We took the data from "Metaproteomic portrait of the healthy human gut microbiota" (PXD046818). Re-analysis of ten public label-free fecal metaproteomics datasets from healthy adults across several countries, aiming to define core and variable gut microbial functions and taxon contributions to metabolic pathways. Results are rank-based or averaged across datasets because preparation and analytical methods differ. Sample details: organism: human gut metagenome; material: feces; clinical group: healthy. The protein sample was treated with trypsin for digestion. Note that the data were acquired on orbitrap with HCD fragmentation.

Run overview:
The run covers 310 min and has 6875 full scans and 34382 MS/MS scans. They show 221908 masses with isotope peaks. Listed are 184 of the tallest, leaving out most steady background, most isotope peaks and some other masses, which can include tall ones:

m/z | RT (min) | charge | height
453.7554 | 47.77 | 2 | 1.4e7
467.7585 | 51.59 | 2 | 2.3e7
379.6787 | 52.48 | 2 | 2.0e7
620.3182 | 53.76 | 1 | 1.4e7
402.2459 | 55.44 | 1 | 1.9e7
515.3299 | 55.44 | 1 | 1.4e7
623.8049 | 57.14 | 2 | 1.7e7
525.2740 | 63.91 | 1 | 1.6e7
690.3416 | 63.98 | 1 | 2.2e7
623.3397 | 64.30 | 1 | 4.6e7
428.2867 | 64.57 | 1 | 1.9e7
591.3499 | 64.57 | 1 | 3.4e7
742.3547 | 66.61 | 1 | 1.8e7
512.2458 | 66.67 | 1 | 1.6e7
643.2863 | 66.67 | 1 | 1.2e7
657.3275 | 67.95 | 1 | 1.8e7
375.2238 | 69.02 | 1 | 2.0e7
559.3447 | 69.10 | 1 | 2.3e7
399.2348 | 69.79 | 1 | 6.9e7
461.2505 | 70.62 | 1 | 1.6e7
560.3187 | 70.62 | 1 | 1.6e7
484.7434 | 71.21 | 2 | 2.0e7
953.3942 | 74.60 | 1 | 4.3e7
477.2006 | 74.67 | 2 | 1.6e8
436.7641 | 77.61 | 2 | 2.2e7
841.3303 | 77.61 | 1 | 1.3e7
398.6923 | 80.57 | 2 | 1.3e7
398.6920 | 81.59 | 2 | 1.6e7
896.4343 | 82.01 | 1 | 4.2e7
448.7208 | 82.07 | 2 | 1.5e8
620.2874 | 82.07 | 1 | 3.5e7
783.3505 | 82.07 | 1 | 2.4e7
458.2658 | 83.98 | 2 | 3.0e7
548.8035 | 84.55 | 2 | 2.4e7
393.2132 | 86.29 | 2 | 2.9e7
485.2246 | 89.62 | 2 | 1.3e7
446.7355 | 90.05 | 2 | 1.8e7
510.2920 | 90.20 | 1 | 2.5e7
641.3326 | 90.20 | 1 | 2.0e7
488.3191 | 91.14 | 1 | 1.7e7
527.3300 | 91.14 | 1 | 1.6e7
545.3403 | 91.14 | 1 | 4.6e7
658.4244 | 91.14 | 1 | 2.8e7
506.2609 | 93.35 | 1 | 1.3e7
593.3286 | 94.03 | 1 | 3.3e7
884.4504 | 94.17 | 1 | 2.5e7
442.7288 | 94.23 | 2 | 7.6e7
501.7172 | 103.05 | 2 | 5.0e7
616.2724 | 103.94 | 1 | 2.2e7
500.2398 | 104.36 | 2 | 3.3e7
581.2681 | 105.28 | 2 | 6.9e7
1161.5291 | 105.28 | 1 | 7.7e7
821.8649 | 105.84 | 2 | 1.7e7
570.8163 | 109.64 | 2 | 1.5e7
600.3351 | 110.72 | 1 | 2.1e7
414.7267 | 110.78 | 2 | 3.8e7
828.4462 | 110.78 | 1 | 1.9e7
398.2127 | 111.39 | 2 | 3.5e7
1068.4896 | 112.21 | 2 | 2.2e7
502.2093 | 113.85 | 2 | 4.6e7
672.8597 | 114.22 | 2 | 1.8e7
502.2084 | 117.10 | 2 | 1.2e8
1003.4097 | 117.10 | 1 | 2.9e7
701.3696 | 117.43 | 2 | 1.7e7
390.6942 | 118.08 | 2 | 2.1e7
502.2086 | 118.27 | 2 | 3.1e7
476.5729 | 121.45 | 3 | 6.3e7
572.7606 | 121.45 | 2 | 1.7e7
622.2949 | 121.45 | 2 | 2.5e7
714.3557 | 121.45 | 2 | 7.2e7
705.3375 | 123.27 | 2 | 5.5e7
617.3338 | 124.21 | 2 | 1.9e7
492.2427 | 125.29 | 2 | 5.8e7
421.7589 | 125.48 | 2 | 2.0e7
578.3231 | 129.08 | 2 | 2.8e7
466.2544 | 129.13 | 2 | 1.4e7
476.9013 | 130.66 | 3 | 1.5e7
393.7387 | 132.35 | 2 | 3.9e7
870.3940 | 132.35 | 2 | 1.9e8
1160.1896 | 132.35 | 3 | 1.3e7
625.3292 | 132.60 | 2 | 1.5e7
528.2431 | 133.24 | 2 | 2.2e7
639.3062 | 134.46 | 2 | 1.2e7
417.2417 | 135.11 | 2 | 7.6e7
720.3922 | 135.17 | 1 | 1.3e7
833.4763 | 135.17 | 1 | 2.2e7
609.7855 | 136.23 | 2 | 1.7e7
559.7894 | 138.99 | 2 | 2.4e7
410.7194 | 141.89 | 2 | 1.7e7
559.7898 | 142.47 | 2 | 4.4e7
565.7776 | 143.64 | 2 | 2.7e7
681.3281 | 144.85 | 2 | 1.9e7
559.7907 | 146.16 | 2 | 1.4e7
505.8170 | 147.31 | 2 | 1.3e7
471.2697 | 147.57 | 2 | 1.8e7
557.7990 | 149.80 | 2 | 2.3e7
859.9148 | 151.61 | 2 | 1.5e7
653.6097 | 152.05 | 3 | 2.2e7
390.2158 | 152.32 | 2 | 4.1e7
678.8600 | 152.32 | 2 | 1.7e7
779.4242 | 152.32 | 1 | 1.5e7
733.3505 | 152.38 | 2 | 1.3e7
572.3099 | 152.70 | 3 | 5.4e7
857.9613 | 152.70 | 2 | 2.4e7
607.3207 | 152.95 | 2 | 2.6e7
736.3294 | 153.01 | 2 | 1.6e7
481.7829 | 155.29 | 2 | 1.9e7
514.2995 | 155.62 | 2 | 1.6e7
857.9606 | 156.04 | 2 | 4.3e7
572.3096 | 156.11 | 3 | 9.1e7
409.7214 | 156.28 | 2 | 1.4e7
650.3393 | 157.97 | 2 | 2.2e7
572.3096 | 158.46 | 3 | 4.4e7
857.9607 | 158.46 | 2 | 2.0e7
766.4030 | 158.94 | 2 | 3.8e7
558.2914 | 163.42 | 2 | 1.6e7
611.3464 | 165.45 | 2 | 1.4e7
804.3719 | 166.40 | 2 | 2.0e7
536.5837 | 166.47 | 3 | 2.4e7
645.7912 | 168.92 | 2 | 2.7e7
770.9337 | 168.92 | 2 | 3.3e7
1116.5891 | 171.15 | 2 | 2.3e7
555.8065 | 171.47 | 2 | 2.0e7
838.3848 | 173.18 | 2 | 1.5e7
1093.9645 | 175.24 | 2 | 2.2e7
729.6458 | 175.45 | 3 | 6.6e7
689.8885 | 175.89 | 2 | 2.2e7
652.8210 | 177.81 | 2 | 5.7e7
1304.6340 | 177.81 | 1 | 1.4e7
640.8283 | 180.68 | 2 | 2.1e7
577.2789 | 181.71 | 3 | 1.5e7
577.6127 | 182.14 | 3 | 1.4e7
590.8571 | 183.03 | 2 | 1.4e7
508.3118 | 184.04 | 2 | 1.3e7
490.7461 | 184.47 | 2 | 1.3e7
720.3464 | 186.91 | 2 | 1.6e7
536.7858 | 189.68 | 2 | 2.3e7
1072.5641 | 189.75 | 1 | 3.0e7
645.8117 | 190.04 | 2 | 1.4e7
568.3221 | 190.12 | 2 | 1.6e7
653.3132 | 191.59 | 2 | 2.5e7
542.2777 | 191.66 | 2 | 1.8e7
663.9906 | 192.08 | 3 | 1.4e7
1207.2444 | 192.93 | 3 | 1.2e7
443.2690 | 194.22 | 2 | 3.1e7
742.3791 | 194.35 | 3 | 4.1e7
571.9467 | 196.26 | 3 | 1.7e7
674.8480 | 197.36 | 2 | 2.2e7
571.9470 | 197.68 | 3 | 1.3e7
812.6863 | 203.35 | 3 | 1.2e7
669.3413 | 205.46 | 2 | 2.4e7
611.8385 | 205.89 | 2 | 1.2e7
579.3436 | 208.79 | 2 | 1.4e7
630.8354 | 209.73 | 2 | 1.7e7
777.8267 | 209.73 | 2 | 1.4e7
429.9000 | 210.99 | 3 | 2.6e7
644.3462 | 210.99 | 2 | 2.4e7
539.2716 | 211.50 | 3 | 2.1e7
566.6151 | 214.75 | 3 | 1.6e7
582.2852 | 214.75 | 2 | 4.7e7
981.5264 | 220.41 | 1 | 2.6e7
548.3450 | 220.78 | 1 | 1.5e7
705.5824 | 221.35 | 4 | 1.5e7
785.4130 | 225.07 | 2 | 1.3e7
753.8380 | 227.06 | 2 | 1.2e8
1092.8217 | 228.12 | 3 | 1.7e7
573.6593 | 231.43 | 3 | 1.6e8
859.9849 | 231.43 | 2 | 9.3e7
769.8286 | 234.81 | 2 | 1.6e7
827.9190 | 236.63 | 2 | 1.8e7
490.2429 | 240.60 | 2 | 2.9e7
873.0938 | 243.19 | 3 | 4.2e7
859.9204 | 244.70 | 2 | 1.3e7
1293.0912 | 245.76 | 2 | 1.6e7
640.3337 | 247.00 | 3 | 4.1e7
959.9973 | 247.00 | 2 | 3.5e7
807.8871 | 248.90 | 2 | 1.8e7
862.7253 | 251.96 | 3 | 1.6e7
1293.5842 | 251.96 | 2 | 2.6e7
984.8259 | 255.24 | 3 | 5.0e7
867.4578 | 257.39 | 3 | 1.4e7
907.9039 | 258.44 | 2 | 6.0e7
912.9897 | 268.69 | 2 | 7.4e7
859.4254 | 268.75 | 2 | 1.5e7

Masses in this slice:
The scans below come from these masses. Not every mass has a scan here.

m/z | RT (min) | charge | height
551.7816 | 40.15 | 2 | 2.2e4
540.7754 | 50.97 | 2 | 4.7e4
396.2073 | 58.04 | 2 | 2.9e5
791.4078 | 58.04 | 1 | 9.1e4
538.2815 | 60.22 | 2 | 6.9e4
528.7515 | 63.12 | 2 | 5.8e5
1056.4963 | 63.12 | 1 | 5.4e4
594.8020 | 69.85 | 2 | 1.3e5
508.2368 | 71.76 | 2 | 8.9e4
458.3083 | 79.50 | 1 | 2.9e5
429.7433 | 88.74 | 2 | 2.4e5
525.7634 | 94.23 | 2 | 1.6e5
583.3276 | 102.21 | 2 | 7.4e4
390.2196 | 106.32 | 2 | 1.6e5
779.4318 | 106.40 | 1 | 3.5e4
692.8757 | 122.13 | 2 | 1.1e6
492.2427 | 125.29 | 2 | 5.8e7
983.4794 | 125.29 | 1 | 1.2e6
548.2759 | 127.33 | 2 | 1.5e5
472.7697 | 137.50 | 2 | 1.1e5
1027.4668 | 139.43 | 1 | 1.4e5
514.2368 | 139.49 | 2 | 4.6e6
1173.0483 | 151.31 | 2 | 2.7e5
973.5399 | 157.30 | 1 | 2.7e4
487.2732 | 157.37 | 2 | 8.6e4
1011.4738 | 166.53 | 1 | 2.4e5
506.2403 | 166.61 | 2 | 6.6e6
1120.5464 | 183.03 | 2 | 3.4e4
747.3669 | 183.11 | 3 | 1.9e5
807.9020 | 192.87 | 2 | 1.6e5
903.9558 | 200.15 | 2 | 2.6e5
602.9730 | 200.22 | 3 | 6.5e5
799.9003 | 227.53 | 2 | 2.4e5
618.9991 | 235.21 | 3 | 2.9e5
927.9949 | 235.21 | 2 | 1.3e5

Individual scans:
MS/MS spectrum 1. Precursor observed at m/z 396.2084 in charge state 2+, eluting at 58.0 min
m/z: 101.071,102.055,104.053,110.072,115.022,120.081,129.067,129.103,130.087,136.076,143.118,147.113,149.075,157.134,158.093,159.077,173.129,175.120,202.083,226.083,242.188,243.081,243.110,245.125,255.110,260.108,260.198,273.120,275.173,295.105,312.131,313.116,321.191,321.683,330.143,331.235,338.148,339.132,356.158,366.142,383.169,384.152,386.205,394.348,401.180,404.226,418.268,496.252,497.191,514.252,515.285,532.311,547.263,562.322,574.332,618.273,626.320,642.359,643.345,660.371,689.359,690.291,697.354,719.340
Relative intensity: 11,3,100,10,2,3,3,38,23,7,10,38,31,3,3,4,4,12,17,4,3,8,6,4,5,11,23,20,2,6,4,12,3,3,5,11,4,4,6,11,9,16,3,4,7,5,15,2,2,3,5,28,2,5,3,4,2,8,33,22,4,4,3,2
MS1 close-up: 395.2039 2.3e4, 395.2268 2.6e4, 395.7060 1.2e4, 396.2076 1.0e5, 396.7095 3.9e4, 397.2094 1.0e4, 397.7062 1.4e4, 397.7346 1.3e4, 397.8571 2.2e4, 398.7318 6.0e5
Matched peaks:
  147.113 y1 +K
  260.198 y2 +L
  331.235 y3 +A
  418.268 y4 +S
  532.311 y5 +N
  660.371 y6 +Q
  260.108 b2 +MQ
  129.103 y1-H2O
  130.087 y1-NH3
  242.188 y2-H2O
  515.285 y5-NH3
  642.359 y6-H2O
  643.345 y6-NH3
  321.683 y6-H2O++
  243.081 b2-NH3
  159.077 internal SA
  202.083 internal NS
  243.110 internal QN
  255.110 internal NSA-H2O
  273.120 internal NSA
  312.131 internal QNS-H2O
  330.143 internal QNS
  386.205 internal NSAL
  401.180 internal QNSA
  101.071 imm Q
  104.053 imm M
What it could be:
  MQNSALK, confident

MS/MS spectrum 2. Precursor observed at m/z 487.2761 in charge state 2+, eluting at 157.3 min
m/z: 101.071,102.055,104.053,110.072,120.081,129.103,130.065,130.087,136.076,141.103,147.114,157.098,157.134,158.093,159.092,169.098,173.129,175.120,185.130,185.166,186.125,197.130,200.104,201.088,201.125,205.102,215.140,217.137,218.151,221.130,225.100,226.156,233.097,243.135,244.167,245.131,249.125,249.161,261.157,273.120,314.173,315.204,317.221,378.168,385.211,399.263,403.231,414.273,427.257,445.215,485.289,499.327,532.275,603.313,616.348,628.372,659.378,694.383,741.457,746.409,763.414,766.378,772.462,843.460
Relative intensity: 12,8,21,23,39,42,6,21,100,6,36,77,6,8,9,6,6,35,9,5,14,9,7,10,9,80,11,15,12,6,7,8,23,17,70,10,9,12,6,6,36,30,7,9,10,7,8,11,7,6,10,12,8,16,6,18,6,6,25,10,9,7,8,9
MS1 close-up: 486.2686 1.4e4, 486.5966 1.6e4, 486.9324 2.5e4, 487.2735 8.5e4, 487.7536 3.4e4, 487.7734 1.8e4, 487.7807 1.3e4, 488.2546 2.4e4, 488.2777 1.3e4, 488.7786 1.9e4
Matched peaks:
  147.114 y1 +K
  244.167 y2 +P
  315.204 y3 +A
  499.327 y5 +AI
  628.372 y6 +E
  741.457 y7 +L
  233.097 b2 +TM
  129.103 y1-H2O
  130.087 y1-NH3
  226.156 y2-H2O
  205.102 a2
  314.173 internal LEA
  385.211 internal EAIA
  427.257 internal LEAI
  445.215 internal MLEA
  102.055 imm E
  104.053 imm M
What it could be:
  TMLEAIAPK, confident

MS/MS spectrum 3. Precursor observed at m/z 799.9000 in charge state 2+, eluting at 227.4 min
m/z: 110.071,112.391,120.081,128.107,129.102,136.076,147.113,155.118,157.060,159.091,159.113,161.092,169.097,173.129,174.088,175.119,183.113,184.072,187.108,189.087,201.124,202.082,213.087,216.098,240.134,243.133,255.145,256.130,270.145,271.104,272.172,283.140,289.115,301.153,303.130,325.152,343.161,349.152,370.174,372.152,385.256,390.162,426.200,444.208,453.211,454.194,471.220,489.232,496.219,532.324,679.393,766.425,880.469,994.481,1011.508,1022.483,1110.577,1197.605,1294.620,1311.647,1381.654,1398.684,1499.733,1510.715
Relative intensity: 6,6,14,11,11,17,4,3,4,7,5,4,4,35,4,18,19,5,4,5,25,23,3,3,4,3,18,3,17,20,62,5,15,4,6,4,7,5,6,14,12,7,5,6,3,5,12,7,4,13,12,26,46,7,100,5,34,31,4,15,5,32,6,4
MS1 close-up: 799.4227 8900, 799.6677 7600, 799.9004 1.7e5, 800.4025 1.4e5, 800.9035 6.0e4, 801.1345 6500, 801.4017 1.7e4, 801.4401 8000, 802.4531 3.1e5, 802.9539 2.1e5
Matched peaks:
  175.119 y1 +R
  272.172 y2 +P
  385.256 y3 +I
  532.324 y4 +F
  679.393 y5 +F
  766.425 y6 +S
  880.469 y7 +N
  1011.508 y8 +M
  1110.577 y9 +V
  1197.605 y10 +S
  1311.647 y11 +N
  1398.684 y12 +S
  1499.733 y13 +T
  201.124 b2 +VT
  489.232 b5 +SNS
  255.145 y2-NH3
  994.481 y8-NH3
  1294.620 y11-NH3
  1381.654 y12-NH3
  183.113 b2-H2O
  270.145 b3-H2O
  471.220 b5-H2O
  173.129 a2
  159.113 internal SV-CO
  161.092 internal TS-CO
  169.097 internal SV-H2O
  174.088 internal SN-CO
  184.072 internal SN-H2O
  187.108 internal SV
  189.087 internal TS
  202.082 internal SN
  271.104 internal SNS-H2O
  283.140 internal NSV-H2O
  289.115 internal SNS
  301.153 internal NSV
  303.130 internal TSN
  349.152 internal NSF
  390.162 internal TSNS
  496.219 internal NSFF
  120.081 imm F
What it could be:
  VTSNSVMNSFFIPR, confident

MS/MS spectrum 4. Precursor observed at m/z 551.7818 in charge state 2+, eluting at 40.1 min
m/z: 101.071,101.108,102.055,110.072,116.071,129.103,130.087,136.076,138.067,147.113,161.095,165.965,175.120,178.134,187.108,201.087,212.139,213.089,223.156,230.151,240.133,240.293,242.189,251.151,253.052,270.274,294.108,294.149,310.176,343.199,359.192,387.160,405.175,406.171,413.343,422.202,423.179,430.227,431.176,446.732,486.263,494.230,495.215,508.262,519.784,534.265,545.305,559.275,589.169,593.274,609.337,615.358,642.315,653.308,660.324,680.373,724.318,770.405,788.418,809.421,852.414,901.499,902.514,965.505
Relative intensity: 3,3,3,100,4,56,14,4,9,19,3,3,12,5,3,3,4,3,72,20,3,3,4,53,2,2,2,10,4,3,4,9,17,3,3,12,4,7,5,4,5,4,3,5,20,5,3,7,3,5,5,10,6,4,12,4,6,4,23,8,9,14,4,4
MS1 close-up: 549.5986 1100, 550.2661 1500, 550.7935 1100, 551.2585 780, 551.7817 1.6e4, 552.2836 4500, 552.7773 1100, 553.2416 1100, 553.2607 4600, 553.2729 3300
Matched peaks:
  147.113 y1 +K
  294.149 y2 +M[+15.9949]
  494.230 y4 +AE
  724.318 y6 +TE
  852.414 y7 +K
  965.505 y8 +L
  251.151 b2 +HL
  609.337 b5 +KTE
  680.373 b6 +A
  809.421 b7 +E
  129.103 y1-H2O
  130.087 y1-NH3
  230.151 y2-CH4SO
  359.192 y3-CH4SO
  406.171 y3-NH3
  559.275 y5-CH4SO
  660.324 y6-CH4SO
  788.418 y7-CH4SO
  901.499 y8-CH4SO
  223.156 a2
  519.784 prec-CH4SO++
  201.087 internal EA
  242.189 internal LK
  431.176 internal TEAE
  101.108 imm K
  102.055 imm E
  110.072 imm H
What it could be:
  HLKTEAEM[+15.9949]K, confident

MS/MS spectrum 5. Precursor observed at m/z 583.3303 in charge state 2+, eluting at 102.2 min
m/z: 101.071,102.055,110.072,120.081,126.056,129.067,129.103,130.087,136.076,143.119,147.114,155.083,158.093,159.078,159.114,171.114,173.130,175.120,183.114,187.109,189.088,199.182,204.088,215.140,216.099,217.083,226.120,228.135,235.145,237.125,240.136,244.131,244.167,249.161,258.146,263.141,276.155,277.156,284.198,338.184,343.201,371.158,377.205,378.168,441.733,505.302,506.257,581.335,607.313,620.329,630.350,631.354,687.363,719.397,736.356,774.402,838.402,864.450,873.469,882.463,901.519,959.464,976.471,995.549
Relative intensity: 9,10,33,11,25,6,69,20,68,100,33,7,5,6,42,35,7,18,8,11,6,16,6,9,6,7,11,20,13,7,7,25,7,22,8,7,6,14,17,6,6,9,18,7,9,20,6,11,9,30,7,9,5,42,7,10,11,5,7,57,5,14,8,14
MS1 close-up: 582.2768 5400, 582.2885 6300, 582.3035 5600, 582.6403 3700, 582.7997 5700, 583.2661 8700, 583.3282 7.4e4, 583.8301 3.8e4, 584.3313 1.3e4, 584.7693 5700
Matched peaks:
  147.114 y1 +K
  276.155 y2 +E
  377.205 y3 +T
  505.302 y4 +K
  620.329 y5 +D
  719.397 y6 +V
  882.463 y7 +Y
  441.733 y7++
  995.549 y8 +I
  171.114 b2 +GI
  284.198 b3 +I
  129.103 y1-H2O
  130.087 y1-NH3
  258.146 y2-H2O
  864.450 y7-H2O
  873.469 b8-NH3
  143.119 a2
  235.145 internal YV-CO
  244.131 internal DK
  249.161 internal IY-CO
  263.141 internal YV
  277.156 internal IY
  343.201 internal VDK
  378.168 internal YVD
  102.055 imm E
  136.076 imm Y
What it could be:
  GIIYVDKTEK, confident

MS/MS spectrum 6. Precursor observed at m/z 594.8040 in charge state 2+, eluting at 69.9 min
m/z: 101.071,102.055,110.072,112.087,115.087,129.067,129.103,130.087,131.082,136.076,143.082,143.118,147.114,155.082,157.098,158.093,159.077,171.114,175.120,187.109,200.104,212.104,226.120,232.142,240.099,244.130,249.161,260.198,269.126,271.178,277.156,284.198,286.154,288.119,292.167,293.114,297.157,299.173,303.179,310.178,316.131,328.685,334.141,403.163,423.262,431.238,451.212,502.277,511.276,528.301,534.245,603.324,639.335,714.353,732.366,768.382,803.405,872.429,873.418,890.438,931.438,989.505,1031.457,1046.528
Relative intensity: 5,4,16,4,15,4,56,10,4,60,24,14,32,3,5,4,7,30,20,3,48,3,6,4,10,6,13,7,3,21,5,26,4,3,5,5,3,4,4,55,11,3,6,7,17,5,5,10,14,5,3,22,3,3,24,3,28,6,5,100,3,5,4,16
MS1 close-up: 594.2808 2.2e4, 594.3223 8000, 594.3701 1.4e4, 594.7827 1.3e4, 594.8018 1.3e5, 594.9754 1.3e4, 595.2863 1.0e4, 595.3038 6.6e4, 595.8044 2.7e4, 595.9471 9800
Matched peaks:
  175.120 y1 +R
  303.179 y2 +Q
  431.238 y3 +Q
  502.277 y4 +A
  603.324 y5 +T
  732.366 y6 +E
  803.405 y7 +A
  890.438 y8 +S
  989.505 y9 +V
  1046.528 y10 +G
  143.082 b2 +AA
  200.104 b3 +G
  299.173 b4 +V
  158.093 y1-NH3
  286.154 y2-NH3
  714.353 y6-H2O
  872.429 y8-H2O
  873.418 y8-NH3
  115.087 a2
  271.178 a4
  129.067 internal AG
  129.103 internal GV-CO
  131.082 internal SA-CO
  157.098 internal GV
  159.077 internal SA
  187.109 internal VS
  226.120 internal GVS-H2O
  244.130 internal GVS
  288.119 internal SAE
  101.071 imm Q
  102.055 imm E
  112.087 imm R-NH3
What it could be:
  AAGVSAETAQQR, confident

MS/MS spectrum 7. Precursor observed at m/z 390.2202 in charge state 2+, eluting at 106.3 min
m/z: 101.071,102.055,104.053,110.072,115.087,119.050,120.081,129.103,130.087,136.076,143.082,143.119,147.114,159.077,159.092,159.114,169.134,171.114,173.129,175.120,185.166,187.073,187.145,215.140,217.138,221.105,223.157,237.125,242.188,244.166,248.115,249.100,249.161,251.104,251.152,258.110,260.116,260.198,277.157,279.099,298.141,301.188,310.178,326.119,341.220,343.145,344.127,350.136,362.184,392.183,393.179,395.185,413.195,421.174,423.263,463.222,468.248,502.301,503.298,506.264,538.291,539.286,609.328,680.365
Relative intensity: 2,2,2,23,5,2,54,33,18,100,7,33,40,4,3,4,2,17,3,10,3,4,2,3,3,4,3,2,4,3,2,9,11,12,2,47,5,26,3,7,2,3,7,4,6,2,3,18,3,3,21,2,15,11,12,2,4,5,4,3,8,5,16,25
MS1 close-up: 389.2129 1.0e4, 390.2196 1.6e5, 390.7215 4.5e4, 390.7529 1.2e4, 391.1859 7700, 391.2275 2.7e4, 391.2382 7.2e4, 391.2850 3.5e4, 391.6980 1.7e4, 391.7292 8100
Matched peaks:
  147.114 y1 +K
  260.198 y2 +L
  423.263 y3 +Y
  538.291 y4 +D
  609.328 y5 +A
  680.365 y6 +A
  171.114 b2 +VA
  129.103 y1-H2O
  130.087 y1-NH3
  242.188 y2-H2O
  143.119 a2
  115.087 internal AA-CO
  143.082 internal AA
  159.077 internal AD-CO
  187.073 internal AD
  249.161 internal YL-CO
  251.104 internal DY-CO
  258.110 internal AAD
  277.157 internal YL
  279.099 internal DY
  350.136 internal ADY
  392.183 internal DYL
  421.174 internal AADY
  463.222 internal ADYL
  136.076 imm Y
What it could be:
  VAADYLK, confident

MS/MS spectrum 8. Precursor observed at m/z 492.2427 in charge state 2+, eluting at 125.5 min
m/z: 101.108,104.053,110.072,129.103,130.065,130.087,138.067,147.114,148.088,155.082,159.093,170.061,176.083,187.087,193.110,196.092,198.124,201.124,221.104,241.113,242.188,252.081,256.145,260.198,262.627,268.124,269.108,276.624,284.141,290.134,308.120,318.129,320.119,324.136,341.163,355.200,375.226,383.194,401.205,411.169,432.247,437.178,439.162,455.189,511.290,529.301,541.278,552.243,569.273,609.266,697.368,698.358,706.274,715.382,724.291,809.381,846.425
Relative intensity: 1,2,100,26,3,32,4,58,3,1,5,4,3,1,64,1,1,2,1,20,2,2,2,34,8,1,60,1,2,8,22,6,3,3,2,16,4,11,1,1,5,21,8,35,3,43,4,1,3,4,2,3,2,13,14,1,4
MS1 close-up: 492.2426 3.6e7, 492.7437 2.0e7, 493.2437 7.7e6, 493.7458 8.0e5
Matched peaks:
  147.114 y1 +K
  260.198 y2 +I
  375.226 y3 +D
  432.247 y4 +G
  529.301 y5 +P
  715.382 y6 +W
  846.425 y7 +M
  269.108 b2 +HM
  455.189 b3 +W
  552.243 b4 +P
  276.624 b4++
  609.266 b5 +G
  724.291 b6 +D
  129.103 y1-H2O
  130.087 y1-NH3
  242.188 y2-H2O
  511.290 y5-H2O
  256.145 y5-H2O++
  697.368 y6-H2O
  698.358 y6-NH3
  437.178 b3-H2O
  706.274 b6-H2O
  241.113 a2
  155.082 internal PG
  284.141 internal WP
  290.134 internal MW-CO
  318.129 internal MW
  341.163 internal WPG
  383.194 internal PGDI
  101.108 imm K
  104.053 imm M
  110.072 imm H
  159.093 imm W
What it could be:
  HMWPGDIK, confident

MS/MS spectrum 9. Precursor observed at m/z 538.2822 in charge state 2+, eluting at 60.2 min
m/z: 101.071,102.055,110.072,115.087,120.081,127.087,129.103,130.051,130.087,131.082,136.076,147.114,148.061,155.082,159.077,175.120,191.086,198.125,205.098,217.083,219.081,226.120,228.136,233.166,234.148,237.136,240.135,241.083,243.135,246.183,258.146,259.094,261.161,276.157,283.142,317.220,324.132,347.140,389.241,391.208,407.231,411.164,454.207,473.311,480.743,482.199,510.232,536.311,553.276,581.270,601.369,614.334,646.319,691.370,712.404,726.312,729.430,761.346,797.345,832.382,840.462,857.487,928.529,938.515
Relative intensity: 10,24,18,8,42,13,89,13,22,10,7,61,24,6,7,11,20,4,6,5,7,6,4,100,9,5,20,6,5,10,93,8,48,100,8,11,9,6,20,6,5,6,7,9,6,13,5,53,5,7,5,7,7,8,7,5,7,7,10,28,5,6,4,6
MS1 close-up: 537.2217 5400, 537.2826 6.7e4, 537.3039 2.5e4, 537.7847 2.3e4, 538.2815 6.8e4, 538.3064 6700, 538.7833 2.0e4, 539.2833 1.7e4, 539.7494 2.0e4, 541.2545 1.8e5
Matched peaks:
  147.114 y1 +K
  246.183 y2 +V
  317.220 y3 +A
  473.311 y5 +GV
  601.369 y6 +Q
  729.430 y7 +Q
  857.487 y8 +Q
  928.529 y9 +A
  219.081 b2 +M[+15.9949]A
  347.140 b3 +Q
  129.103 y1-H2O
  130.087 y1-NH3
  712.404 y7-NH3
  840.462 y8-NH3
  155.082 b2-CH4SO
  283.142 b3-CH4SO
  191.086 a2
  101.071 imm Q
What it could be:
  M[+15.9949]AQQQGVAVK, confident

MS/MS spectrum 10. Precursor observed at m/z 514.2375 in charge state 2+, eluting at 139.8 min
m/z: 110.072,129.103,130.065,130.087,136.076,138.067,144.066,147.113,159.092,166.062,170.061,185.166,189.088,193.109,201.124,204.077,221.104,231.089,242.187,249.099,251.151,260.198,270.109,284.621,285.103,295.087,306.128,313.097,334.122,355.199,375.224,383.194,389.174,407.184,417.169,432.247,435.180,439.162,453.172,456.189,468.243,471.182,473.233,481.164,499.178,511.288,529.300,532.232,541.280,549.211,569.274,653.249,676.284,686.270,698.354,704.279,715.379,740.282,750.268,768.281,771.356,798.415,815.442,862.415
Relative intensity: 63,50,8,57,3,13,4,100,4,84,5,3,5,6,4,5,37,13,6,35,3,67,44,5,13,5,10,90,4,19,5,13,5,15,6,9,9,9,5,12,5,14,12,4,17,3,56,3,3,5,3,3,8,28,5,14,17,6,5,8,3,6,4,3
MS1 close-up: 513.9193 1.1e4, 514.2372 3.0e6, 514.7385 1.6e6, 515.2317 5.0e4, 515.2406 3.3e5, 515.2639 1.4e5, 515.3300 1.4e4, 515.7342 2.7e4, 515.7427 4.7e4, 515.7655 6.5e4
Compared with scan 8, the neutral mass is about 43.99 Da heavier. Shared peaks include scan 8's y1, y2, y3, y4, y5 and y6. Shifted by that mass: that scan's b2 to 313.097, b3 to 499.178, b5 to 653.249, b6 to 768.281.
Matched peaks:
  147.113 y1 +K
  260.198 y2 +I
  375.224 y3 +D
  432.247 y4 +G
  529.300 y5 +P
  715.379 y6 +W
  862.415 y7 +M[+15.9949]
  166.062 b1 +[+27.9949]-H
  313.097 b2 +M[+15.9949]
  499.178 b3 +W
  653.249 b5 +PG
  768.281 b6 +D
  129.103 y1-H2O
  130.087 y1-NH3
  242.187 y2-H2O
  511.288 y5-H2O
  698.354 y6-NH3
  798.415 y7-CH4SO
  249.099 b2-CH4SO
  295.087 b2-H2O
  435.180 b3-CH4SO
  481.164 b3-H2O
  532.232 b4-CH4SO
  704.279 b6-CH4SO
  750.268 b6-H2O
  138.067 a1
  285.103 a2
  471.182 a3
  740.282 a6
  270.109 internal PGD
  306.128 internal M[+15.9949]W-CO
  334.122 internal M[+15.9949]W
  383.194 internal PGDI
  456.189 internal WPGD
  110.072 imm H
  159.092 imm W
What it could be:
  [+27.9949]-HM[+15.9949]WPGDIK, probable

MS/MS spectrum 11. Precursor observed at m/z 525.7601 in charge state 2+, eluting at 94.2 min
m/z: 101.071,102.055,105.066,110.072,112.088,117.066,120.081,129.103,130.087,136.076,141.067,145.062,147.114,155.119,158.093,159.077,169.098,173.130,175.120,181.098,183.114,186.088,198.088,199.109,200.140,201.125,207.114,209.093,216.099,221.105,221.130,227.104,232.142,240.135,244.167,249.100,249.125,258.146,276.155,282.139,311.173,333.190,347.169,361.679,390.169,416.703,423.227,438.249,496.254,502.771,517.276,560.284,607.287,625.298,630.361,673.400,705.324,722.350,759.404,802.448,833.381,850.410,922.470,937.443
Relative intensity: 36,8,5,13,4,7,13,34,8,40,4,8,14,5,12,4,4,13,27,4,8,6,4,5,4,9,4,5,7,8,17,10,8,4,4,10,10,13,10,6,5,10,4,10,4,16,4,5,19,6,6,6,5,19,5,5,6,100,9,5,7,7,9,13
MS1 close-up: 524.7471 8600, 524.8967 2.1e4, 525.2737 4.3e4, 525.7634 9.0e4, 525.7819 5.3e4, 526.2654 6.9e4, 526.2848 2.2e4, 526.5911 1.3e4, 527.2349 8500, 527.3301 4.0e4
Matched peaks:
  175.120 y1 +R
  333.190 y3 +SA
  496.254 y4 +Y
  625.298 y5 +E
  722.350 y6 +P
  361.679 y6++
  850.410 y7 +Q
  937.443 y8 +S
  201.125 b2 +LS
  158.093 y1-NH3
  607.287 y5-H2O
  705.324 y6-NH3
  833.381 y7-NH3
  416.703 y7-H2O++
  183.114 b2-H2O
  311.173 b3-H2O
  173.130 a2
  141.067 internal SA-H2O
  159.077 internal SA
  198.088 internal SQ-H2O
  199.109 internal PE-CO
  209.093 internal PE-H2O
  216.099 internal SQ
  227.104 internal PE
  390.169 internal PEY
  101.071 imm Q
  102.055 imm E
  112.088 imm R-NH3
  136.076 imm Y
What it could be:
  LSQPEYSAR, probable

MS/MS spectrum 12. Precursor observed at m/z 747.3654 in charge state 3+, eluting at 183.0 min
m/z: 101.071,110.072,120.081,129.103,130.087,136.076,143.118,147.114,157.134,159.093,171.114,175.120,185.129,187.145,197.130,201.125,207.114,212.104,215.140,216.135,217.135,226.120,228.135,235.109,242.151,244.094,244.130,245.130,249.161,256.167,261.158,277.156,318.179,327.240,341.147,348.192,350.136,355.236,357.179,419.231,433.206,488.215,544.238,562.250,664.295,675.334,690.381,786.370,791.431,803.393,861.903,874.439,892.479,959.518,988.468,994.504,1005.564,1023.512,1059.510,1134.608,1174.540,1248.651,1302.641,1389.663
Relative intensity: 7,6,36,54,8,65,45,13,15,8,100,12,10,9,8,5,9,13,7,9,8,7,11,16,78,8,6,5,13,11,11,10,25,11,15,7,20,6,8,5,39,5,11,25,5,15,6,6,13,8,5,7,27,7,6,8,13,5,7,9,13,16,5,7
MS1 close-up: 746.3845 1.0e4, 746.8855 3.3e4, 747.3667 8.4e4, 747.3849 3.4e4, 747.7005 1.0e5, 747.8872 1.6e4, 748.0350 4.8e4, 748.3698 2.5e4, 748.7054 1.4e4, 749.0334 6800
Matched peaks:
  147.114 y1 +K
  261.158 y2 +N
  318.179 y3 +G
  433.206 y4 +N[+0.9840]
  562.250 y5 +E
  675.334 y6 +I
  803.393 y7 +Q
  988.468 y9 +NA
  1059.510 y10 +A
  1174.540 y11 +D
  1302.641 y12 +K
  1389.663 y13 +S
  861.903 y16++ +ADF
  171.114 b2 +VA
  242.151 b3 +A
  355.236 b4 +L
  129.103 y1-H2O
  130.087 y1-NH3
  244.130 y2-NH3
  544.238 y5-H2O
  786.370 y7-NH3
  143.118 a2
  327.240 a4
  157.134 internal AL-CO
  185.129 internal AL
  207.114 internal YA-CO
  216.135 internal SK
  235.109 internal YA
  249.161 internal LY-CO
  256.167 internal AAL
  277.156 internal LY
  348.192 internal ALY
  350.136 internal YAD
  419.231 internal AALY
  101.071 imm Q
  120.081 imm F
  136.076 imm Y
What it could be:
  VAALYADFSKDANAQIEN[+0.9840]GNK, confident

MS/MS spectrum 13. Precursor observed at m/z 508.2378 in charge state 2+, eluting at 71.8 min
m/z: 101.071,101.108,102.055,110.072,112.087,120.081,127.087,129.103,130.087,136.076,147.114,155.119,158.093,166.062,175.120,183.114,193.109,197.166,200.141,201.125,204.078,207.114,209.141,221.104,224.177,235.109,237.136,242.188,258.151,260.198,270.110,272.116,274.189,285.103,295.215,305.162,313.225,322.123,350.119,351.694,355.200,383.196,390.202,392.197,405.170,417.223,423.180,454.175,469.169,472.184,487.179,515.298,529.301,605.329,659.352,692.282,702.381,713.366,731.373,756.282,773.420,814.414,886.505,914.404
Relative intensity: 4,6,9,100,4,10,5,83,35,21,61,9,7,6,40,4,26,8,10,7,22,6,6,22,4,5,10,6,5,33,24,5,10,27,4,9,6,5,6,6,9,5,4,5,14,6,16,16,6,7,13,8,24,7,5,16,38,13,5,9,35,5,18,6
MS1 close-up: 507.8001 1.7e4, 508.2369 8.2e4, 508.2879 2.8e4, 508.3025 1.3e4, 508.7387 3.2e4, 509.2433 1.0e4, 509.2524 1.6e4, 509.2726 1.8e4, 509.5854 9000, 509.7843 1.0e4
Relative to scan 10, the neutral mass is about 12.00 Da lighter. Shared peaks include that scan's y1, y2 and y5. Moved by the same mass: that scan's b3 to 487.179, b6 to 756.282.
Matched peaks:
  147.114 y1 +K
  260.198 y2 +I
  529.301 y5 +PGD
  731.373 y6 +W[+15.9949]
  285.103 b2 +HM[+15.9949]
  487.179 b3 +W[+15.9949]
  756.282 b6 +PGD
  129.103 y1-H2O
  130.087 y1-NH3
  242.188 y2-H2O
  713.366 y6-H2O
  814.414 y7-CH4SO
  221.104 b2-CH4SO
  423.180 b3-CH4SO
  469.169 b3-H2O
  692.282 b6-CH4SO
  270.110 internal PGD
  383.196 internal PGDI
  472.184 internal W[+15.9949]PGD
  101.108 imm K
  110.072 imm H
What it could be:
  HM[+15.9949]W[+15.9949]PGDIK, probable

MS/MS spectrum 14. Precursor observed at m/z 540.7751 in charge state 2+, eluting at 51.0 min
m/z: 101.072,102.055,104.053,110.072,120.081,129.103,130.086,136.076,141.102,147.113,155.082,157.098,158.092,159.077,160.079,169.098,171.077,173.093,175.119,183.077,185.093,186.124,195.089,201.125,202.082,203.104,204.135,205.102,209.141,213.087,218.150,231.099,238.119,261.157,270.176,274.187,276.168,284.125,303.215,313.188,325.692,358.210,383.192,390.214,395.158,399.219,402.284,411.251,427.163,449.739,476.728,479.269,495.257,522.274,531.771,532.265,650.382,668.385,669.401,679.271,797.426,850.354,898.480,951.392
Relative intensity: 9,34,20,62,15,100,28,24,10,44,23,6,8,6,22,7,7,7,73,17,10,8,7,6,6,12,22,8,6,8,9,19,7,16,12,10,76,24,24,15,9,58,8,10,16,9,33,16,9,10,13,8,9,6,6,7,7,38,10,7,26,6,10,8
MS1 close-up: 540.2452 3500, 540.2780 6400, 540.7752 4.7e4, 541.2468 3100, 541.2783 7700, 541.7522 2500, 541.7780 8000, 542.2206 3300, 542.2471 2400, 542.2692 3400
Matched peaks:
  147.113 y1 +K
  303.215 y2 +R
  402.284 y3 +V
  270.176 y4++ +H
  668.385 y5 +E
  797.426 y6 +E
  399.219 y6++
  898.480 y7 +T
  449.739 y7++
  183.077 b2 +[-17.0265]-QA
  284.125 b3 +T
  679.271 b6 +EEH
  129.103 y1-H2O
  130.086 y1-NH3
  650.382 y5-H2O
  325.692 y5-H2O++
  390.214 y6-H2O++
  395.158 b4-H2O
  155.082 a2
  531.771 prec-H2O++
  532.265 prec-NH3++
  101.072 imm Q
  102.055 imm E
  110.072 imm H
What it could be:
  [-17.0265]-QATEEHVRK, confident

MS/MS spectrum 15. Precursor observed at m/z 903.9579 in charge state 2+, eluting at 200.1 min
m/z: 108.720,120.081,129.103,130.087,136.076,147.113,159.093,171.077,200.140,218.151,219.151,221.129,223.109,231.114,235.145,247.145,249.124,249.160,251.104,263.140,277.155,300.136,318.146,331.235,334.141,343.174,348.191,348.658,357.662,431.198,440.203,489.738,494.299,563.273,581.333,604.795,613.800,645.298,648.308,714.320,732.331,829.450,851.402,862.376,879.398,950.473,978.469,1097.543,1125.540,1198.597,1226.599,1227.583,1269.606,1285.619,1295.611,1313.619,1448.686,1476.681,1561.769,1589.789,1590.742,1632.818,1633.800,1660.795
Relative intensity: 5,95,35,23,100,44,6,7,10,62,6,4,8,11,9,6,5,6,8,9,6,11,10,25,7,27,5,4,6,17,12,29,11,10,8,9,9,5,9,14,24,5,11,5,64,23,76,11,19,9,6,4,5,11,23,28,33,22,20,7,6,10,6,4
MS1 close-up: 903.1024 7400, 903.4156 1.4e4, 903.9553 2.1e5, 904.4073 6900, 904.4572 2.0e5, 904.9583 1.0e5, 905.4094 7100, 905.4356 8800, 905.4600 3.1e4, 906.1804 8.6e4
Matched peaks:
  147.113 y1 +K
  218.151 y2 +A
  331.235 y3 +L
  494.299 y4 +Y
  581.333 y5 +S
  829.450 y7 +FT
  343.174 b3 +RAD
  645.298 b7
  732.331 b8 +S
  879.398 b9 +F
  440.203 b9++
  978.469 b10 +V
  489.738 b10++
  1125.540 b11 +F
  563.273 b11++
  613.800 b12++ +T
  1313.619 b13 +S
  1476.681 b14 +Y
  1660.795 b16 +LA
  129.103 y1-H2O
  130.087 y1-NH3
  200.140 y2-H2O
  1561.769 y15-H2O
  714.320 b8-H2O
  357.662 b8-H2O++
  862.376 b9-NH3
  431.198 b9-H2O++
  604.795 b12-H2O++
  1295.611 b13-H2O
  648.308 b13-H2O++
  851.402 a9
  950.473 a10
  1097.543 a11
  1285.619 a13
  1448.686 a14
  1632.818 a16
  219.151 internal FV-CO
  221.129 internal FT-CO
  223.109 internal SY-CO
  231.114 internal FT-H2O
  247.145 internal FV
  249.124 internal FT
  249.160 internal YL-CO
  251.104 internal SY
  277.155 internal YL
  348.191 internal VFT
  120.081 imm F
  136.076 imm Y
What it could be:
  RADGSGTSFVFTSYLAK, confident

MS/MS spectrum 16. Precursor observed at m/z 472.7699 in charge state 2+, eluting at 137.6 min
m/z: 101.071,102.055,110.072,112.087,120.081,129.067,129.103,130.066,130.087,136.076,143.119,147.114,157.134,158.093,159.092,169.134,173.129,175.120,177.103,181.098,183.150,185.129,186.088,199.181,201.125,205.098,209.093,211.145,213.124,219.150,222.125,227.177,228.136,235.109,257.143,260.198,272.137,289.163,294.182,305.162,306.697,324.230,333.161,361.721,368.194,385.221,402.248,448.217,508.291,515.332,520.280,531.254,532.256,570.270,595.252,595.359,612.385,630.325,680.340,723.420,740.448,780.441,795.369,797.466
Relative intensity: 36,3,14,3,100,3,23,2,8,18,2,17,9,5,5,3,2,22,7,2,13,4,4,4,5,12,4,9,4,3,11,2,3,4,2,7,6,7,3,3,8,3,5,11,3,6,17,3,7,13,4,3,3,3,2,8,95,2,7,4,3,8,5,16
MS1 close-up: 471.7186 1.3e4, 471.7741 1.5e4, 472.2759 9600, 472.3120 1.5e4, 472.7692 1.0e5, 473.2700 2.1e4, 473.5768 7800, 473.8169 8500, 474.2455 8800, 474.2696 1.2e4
Matched peaks:
  175.120 y1 +R
  289.163 y2 +N
  402.248 y3 +L
  515.332 y4 +I
  612.385 y5 +P
  306.697 y5++
  740.448 y6 +Q
  797.466 y7 +G
  205.098 b2 +FG
  333.161 b3 +Q
  158.093 y1-NH3
  272.137 y2-NH3
  385.221 y3-NH3
  595.359 y5-NH3
  723.420 y6-NH3
  780.441 y7-NH3
  177.103 a2
  305.162 a3
  183.150 internal PI-CO
  186.088 internal GQ
  199.181 internal IL-CO
  211.145 internal PI
  227.177 internal IL
  228.136 internal LN
  324.230 internal PIL
  101.071 imm Q
  112.087 imm R-NH3
  120.081 imm F
What it could be:
  FGQPILNR, confident

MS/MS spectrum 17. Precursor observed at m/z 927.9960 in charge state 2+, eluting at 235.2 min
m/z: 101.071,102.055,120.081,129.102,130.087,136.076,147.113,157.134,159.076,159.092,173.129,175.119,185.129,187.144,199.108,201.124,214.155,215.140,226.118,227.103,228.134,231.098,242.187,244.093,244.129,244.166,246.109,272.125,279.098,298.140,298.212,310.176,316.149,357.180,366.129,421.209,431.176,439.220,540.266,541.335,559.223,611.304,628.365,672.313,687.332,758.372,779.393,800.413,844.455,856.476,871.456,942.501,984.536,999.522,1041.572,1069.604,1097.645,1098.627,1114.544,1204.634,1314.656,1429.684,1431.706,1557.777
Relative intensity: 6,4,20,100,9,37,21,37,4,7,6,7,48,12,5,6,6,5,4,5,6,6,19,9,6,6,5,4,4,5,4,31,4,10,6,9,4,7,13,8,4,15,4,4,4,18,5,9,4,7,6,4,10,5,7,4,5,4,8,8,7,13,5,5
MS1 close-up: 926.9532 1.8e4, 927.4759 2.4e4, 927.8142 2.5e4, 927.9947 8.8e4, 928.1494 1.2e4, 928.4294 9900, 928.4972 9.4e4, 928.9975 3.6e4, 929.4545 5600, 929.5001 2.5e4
Matched peaks:
  147.113 y1 +K
  310.176 y2 +Y
  439.220 y3 +E
  540.266 y4 +T
  611.304 y5 +A
  758.372 y6 +F
  871.456 y7 +I
  999.522 y8 +Q
  1114.544 y9 +D
  1314.656 y11 +SL
  1429.684 y12 +D
  1557.777 y13 +K
  779.393 y13++
  185.129 b2 +AL
  298.212 b3 +L
  541.335 b5 +KD
  628.365 b6 +S
  856.476 b8 +LD
  984.536 b9 +Q
  129.102 y1-H2O
  130.087 y1-NH3
  421.209 y3-H2O
  157.134 a2
  173.129 internal SL-CO
  201.124 internal SL
  231.098 internal TE
  242.187 internal LK
  244.093 internal DQ
  244.129 internal KD
  298.140 internal DSL-H2O
  316.149 internal DSL
  431.176 internal DSLD
  101.071 imm Q
  102.055 imm E
  120.081 imm F
  136.076 imm Y
What it could be:
  ALLKDSLDQIFATEYK, confident

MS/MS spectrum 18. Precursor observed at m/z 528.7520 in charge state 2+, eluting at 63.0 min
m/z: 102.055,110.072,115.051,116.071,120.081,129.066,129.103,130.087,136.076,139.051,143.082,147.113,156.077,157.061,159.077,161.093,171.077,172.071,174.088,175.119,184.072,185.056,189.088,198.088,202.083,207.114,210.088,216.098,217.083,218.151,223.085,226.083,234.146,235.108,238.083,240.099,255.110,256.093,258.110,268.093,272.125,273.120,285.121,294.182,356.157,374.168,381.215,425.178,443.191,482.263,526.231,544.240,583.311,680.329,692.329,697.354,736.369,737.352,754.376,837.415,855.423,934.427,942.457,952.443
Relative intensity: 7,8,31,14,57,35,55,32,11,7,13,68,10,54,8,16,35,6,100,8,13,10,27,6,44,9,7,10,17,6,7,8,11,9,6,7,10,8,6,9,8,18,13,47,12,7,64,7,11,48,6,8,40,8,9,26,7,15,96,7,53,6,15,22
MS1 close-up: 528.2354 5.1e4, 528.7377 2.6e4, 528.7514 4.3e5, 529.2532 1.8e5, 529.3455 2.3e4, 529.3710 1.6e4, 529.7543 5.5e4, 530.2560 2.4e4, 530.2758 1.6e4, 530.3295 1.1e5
Matched peaks:
  147.113 y1 +K
  294.182 y2 +F
  381.215 y3 +S
  482.263 y4 +T
  583.311 y5 +T
  697.354 y6 +N
  754.376 y7 +G
  855.423 y8 +T
  942.457 y9 +S
  202.083 b2 +NS
  129.103 y1-H2O
  130.087 y1-NH3
  680.329 y6-NH3
  736.369 y7-H2O
  737.352 y7-NH3
  837.415 y8-H2O
  184.072 b2-H2O
  185.056 b2-NH3
  285.121 b3-H2O
  174.088 a2
  159.077 internal TG
  161.093 internal ST-CO
  171.077 internal ST-H2O
  172.071 internal GN
  189.088 internal ST
  198.088 internal NT-H2O
  207.114 internal SF-CO
  216.098 internal NT
  235.108 internal SF
  255.110 internal TGN-H2O
  273.120 internal TGN
  374.168 internal TGNT
  120.081 imm F
What it could be:
  NSTGNTTSFK, confident

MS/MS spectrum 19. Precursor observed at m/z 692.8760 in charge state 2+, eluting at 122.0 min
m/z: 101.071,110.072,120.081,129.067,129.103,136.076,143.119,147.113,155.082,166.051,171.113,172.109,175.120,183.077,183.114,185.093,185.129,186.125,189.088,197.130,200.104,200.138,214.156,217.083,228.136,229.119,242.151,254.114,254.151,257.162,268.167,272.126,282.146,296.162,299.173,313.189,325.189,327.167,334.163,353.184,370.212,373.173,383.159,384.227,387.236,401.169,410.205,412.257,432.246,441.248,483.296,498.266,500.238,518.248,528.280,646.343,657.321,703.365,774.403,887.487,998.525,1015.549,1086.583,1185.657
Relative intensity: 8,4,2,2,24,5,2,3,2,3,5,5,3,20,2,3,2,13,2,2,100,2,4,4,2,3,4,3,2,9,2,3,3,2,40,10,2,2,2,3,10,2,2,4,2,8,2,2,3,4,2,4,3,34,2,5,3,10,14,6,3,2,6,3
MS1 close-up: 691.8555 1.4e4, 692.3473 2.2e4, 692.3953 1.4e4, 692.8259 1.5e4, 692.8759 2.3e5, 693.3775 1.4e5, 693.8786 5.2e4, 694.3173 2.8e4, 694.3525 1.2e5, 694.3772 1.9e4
Matched peaks:
  334.163 y3 +SEV
  518.248 y5 +PS
  646.343 y6 +K
  703.365 y7 +G
  774.403 y8 +A
  887.487 y9 +I
  1015.549 y10 +Q
  1086.583 y11 +A
  1185.657 y12 +V
  200.104 b2 +AQ
  299.173 b3 +V
  370.212 b4 +A
  498.266 b5 +Q
  229.119 y2-H2O
  500.238 y5-H2O
  998.525 y10-NH3
  183.077 b2-NH3
  282.146 b3-NH3
  353.184 b4-NH3
  172.109 a2
  129.067 internal AG
  143.119 internal VA-CO
  171.113 internal VA
  185.093 internal PS
  185.129 internal IA
  186.125 internal GK
  189.088 internal SE-CO
  200.138 internal QV-CO
  214.156 internal QI-CO
  217.083 internal SE
  228.136 internal QV
  242.151 internal QI
  254.114 internal PSS-H2O
  257.162 internal AGK
  272.126 internal PSS
  313.189 internal AQI
  384.227 internal AQIA
  401.169 internal PSSE
  412.257 internal VAQI
  101.071 imm Q
What it could be:
  AQVAQIAGKPSSEV, confident

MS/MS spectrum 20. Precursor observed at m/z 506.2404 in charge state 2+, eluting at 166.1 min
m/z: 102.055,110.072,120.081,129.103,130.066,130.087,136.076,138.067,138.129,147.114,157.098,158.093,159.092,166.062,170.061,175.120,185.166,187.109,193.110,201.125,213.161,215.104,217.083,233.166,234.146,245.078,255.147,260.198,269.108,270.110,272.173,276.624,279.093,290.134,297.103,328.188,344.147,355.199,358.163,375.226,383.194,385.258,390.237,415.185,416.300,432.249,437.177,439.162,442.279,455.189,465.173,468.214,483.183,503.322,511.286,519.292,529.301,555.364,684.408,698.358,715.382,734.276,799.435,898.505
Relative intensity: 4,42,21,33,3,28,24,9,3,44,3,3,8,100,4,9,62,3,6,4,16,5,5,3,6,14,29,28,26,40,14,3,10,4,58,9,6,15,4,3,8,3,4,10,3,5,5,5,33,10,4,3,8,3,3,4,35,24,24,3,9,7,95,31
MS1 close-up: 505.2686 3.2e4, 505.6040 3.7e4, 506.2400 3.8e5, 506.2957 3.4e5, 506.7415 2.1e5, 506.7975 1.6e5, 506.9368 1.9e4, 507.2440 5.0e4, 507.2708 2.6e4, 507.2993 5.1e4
Against scan 10, this peptide measures about 15.99 Da lighter. Recurring here: that scan's b1, y1, y2, y3, y4, y5 and y6. Shifted by that mass: scan 10's b2 to 297.103, b3 to 483.183.
Matched peaks:
  147.114 y1 +K
  260.198 y2 +I
  375.226 y3 +D
  432.249 y4 +G
  529.301 y5 +P
  715.382 y6 +W
  166.062 b1 +[+27.9949]-H
  297.103 b2 +M
  483.183 b3 +W
  129.103 y1-H2O
  130.087 y1-NH3
  511.286 y5-H2O
  698.358 y6-NH3
  279.093 b2-H2O
  465.173 b3-H2O
  734.276 b6-H2O
  138.067 a1
  269.108 a2
  455.189 a3
  270.110 internal PGD
  383.194 internal PGDI
  415.185 internal MWP
  110.072 imm H
  159.092 imm W
What it could be:
  [+27.9949]-HMWPGDIK, probable

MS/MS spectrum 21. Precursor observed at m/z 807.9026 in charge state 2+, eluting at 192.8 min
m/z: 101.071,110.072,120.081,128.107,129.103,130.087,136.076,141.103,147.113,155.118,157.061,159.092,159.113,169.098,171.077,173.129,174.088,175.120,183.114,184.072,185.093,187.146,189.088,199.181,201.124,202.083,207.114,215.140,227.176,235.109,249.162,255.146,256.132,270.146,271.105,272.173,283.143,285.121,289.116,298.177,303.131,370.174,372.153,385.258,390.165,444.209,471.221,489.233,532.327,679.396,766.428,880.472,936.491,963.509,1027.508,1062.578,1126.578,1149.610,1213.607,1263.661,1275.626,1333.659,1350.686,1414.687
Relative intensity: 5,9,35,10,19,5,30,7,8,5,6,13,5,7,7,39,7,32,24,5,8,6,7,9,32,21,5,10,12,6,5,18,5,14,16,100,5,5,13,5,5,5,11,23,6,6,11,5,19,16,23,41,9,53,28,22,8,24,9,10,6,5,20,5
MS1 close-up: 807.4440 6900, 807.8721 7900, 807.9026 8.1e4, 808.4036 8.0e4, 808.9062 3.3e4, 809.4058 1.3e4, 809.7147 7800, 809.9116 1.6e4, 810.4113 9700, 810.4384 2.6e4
Compared with scan 3, this peptide measures about 16.01 Da heavier. The peaks in common include that scan's b5, y1, y2, y3, y4, y5, y6 and y7. Moved by the same mass: scan 3's y8 to 1027.508, y9 to 1126.578, y10 to 1213.607, y12 to 1414.687.
Matched peaks:
  175.120 y1 +R
  272.173 y2 +P
  385.258 y3 +I
  532.327 y4 +F
  679.396 y5 +F
  766.428 y6 +S
  880.472 y7 +N
  1027.508 y8 +M[+15.9949]
  1126.578 y9 +V
  1213.607 y10 +S
  1414.687 y12 +SN
  201.124 b2 +VT
  489.233 b5 +SNS
  255.146 y2-NH3
  963.509 y8-CH4SO
  1062.578 y9-CH4SO
  1149.610 y10-CH4SO
  1263.661 y11-CH4SO
  1350.686 y12-CH4SO
  183.114 b2-H2O
  270.146 b3-H2O
  471.221 b5-H2O
  173.129 a2
  171.077 internal TS-H2O
  174.088 internal SN-CO
  184.072 internal SN-H2O
  189.088 internal TS
  202.083 internal SN
  207.114 internal SF-CO
  235.109 internal SF
  271.105 internal SNS-H2O
  285.121 internal TSN-H2O
  289.116 internal SNS
  303.131 internal TSN
  390.165 internal TSNS
  120.081 imm F
What it could be:
  VTSNSVM[+15.9949]NSFFIPR, confident

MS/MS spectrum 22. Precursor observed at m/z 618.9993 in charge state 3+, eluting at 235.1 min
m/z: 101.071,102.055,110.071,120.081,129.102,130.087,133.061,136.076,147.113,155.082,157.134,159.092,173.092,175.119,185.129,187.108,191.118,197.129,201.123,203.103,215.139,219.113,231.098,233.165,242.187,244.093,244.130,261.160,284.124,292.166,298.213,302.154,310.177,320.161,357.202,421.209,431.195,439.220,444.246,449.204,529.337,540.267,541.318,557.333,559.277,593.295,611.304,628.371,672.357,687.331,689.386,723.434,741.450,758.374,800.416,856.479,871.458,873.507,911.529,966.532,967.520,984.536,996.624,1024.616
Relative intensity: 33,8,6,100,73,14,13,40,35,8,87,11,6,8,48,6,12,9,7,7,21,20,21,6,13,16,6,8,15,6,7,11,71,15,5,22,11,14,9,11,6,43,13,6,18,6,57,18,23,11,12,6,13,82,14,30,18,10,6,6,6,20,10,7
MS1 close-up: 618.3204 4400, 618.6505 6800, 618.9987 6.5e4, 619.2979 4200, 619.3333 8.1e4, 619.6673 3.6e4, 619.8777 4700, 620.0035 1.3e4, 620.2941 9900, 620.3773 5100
Same neutral mass as scan 17, at another charge and at about the same time. The peaks in common include scan 17's b9, y1, y2, y3, y4, y5, y6 and y7.
Matched peaks:
  147.113 y1 +K
  310.177 y2 +Y
  439.220 y3 +E
  540.267 y4 +T
  611.304 y5 +A
  758.374 y6 +F
  871.458 y7 +I
  185.129 b2 +AL
  298.213 b3 +L
  628.371 b6 +KDS
  741.450 b7 +L
  856.479 b8 +D
  984.536 b9 +Q
  129.102 y1-H2O
  130.087 y1-NH3
  292.166 y2-H2O
  421.209 y3-H2O
  593.295 y5-H2O
  723.434 b7-H2O
  966.532 b9-H2O
  967.520 b9-NH3
  157.134 a2
  155.082 internal AT-H2O
  173.092 internal AT
  191.118 internal FA-CO
  201.123 internal SL
  203.103 internal TE-CO
  219.113 internal FA
  231.098 internal TE
  233.165 internal IF-CO
  242.187 internal LK
  244.093 internal DQ
  244.130 internal KD
  261.160 internal IF
  320.161 internal FAT
  444.246 internal LKDS
  449.204 internal FATE
  101.071 imm Q
  102.055 imm E
  120.081 imm F
  136.076 imm Y
What it could be:
  ALLKDSLDQIFATEYK, confident

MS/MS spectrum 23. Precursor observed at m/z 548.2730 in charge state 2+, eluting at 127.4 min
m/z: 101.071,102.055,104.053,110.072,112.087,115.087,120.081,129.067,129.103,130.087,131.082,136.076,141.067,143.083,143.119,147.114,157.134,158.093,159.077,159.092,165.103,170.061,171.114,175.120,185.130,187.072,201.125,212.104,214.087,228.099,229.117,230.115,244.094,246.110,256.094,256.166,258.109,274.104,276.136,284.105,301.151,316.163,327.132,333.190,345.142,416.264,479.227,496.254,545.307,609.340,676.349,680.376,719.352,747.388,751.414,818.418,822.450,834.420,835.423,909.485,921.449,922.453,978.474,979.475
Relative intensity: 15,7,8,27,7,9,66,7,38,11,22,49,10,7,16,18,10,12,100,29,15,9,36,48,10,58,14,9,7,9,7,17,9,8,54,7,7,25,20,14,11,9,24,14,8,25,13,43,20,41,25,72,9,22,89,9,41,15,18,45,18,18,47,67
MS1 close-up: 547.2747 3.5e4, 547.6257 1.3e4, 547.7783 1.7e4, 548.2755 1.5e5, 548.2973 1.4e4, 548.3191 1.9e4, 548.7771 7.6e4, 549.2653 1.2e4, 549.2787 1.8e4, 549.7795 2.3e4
Matched peaks:
  175.120 y1 +R
  333.190 y3 +GT
  496.254 y4 +Y
  609.340 y5 +I
  680.376 y6 +A
  751.414 y7 +A
  822.450 y8 +A
  909.485 y9 +S
  187.072 b2 +DA
  274.104 b3 +S
  345.142 b4 +A
  158.093 y1-NH3
  316.163 y3-NH3
  479.227 y4-NH3
  256.094 b3-H2O
  327.132 b4-H2O
  159.077 a2
  246.110 a3
  115.087 internal AA-CO
  143.083 internal AA
  157.134 internal AI-CO
  185.130 internal AI
  212.104 internal ASA-H2O
  230.115 internal ASA
  256.166 internal AAI
  301.151 internal ASAA
  112.087 imm R-NH3
  136.076 imm Y
What it could be:
  DASAAAIYGTR, confident

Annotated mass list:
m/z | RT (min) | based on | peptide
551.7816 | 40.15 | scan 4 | HLKTEAEM[+15.9949]K
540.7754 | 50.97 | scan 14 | [-17.0265]-QATEEHVRK
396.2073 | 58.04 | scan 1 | MQNSALK
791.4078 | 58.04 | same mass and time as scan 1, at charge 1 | MQNSALK
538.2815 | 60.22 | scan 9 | M[+15.9949]AQQQGVAVK
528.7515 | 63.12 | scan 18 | NSTGNTTSFK
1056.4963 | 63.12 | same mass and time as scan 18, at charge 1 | NSTGNTTSFK
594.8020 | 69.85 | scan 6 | AAGVSAETAQQR
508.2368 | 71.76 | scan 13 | HM[+15.9949]W[+15.9949]PGDIK
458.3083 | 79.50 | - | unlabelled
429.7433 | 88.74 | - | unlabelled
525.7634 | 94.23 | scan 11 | LSQPEYSAR
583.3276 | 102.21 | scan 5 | GIIYVDKTEK
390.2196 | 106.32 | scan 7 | VAADYLK
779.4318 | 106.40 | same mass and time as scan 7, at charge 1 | VAADYLK
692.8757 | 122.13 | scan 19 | AQVAQIAGKPSSEV
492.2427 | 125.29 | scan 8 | HMWPGDIK
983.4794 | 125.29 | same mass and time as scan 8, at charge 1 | HMWPGDIK
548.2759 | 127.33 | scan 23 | DASAAAIYGTR
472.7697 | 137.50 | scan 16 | FGQPILNR
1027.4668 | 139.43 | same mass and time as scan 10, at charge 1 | [+27.9949]-HM[+15.9949]WPGDIK
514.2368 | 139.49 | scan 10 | [+27.9949]-HM[+15.9949]WPGDIK
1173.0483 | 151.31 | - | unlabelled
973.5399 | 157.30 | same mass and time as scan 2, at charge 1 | TMLEAIAPK
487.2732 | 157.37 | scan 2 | TMLEAIAPK
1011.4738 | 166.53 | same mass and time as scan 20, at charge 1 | [+27.9949]-HMWPGDIK
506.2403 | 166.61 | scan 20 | [+27.9949]-HMWPGDIK
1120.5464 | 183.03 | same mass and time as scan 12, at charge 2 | VAALYADFSKDANAQIEN[+0.9840]GNK
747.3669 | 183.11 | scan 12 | VAALYADFSKDANAQIEN[+0.9840]GNK
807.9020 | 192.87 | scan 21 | VTSNSVM[+15.9949]NSFFIPR
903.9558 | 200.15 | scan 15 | RADGSGTSFVFTSYLAK
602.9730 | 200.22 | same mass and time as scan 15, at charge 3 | RADGSGTSFVFTSYLAK
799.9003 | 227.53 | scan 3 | VTSNSVMNSFFIPR
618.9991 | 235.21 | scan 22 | ALLKDSLDQIFATEYK
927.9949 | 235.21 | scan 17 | ALLKDSLDQIFATEYK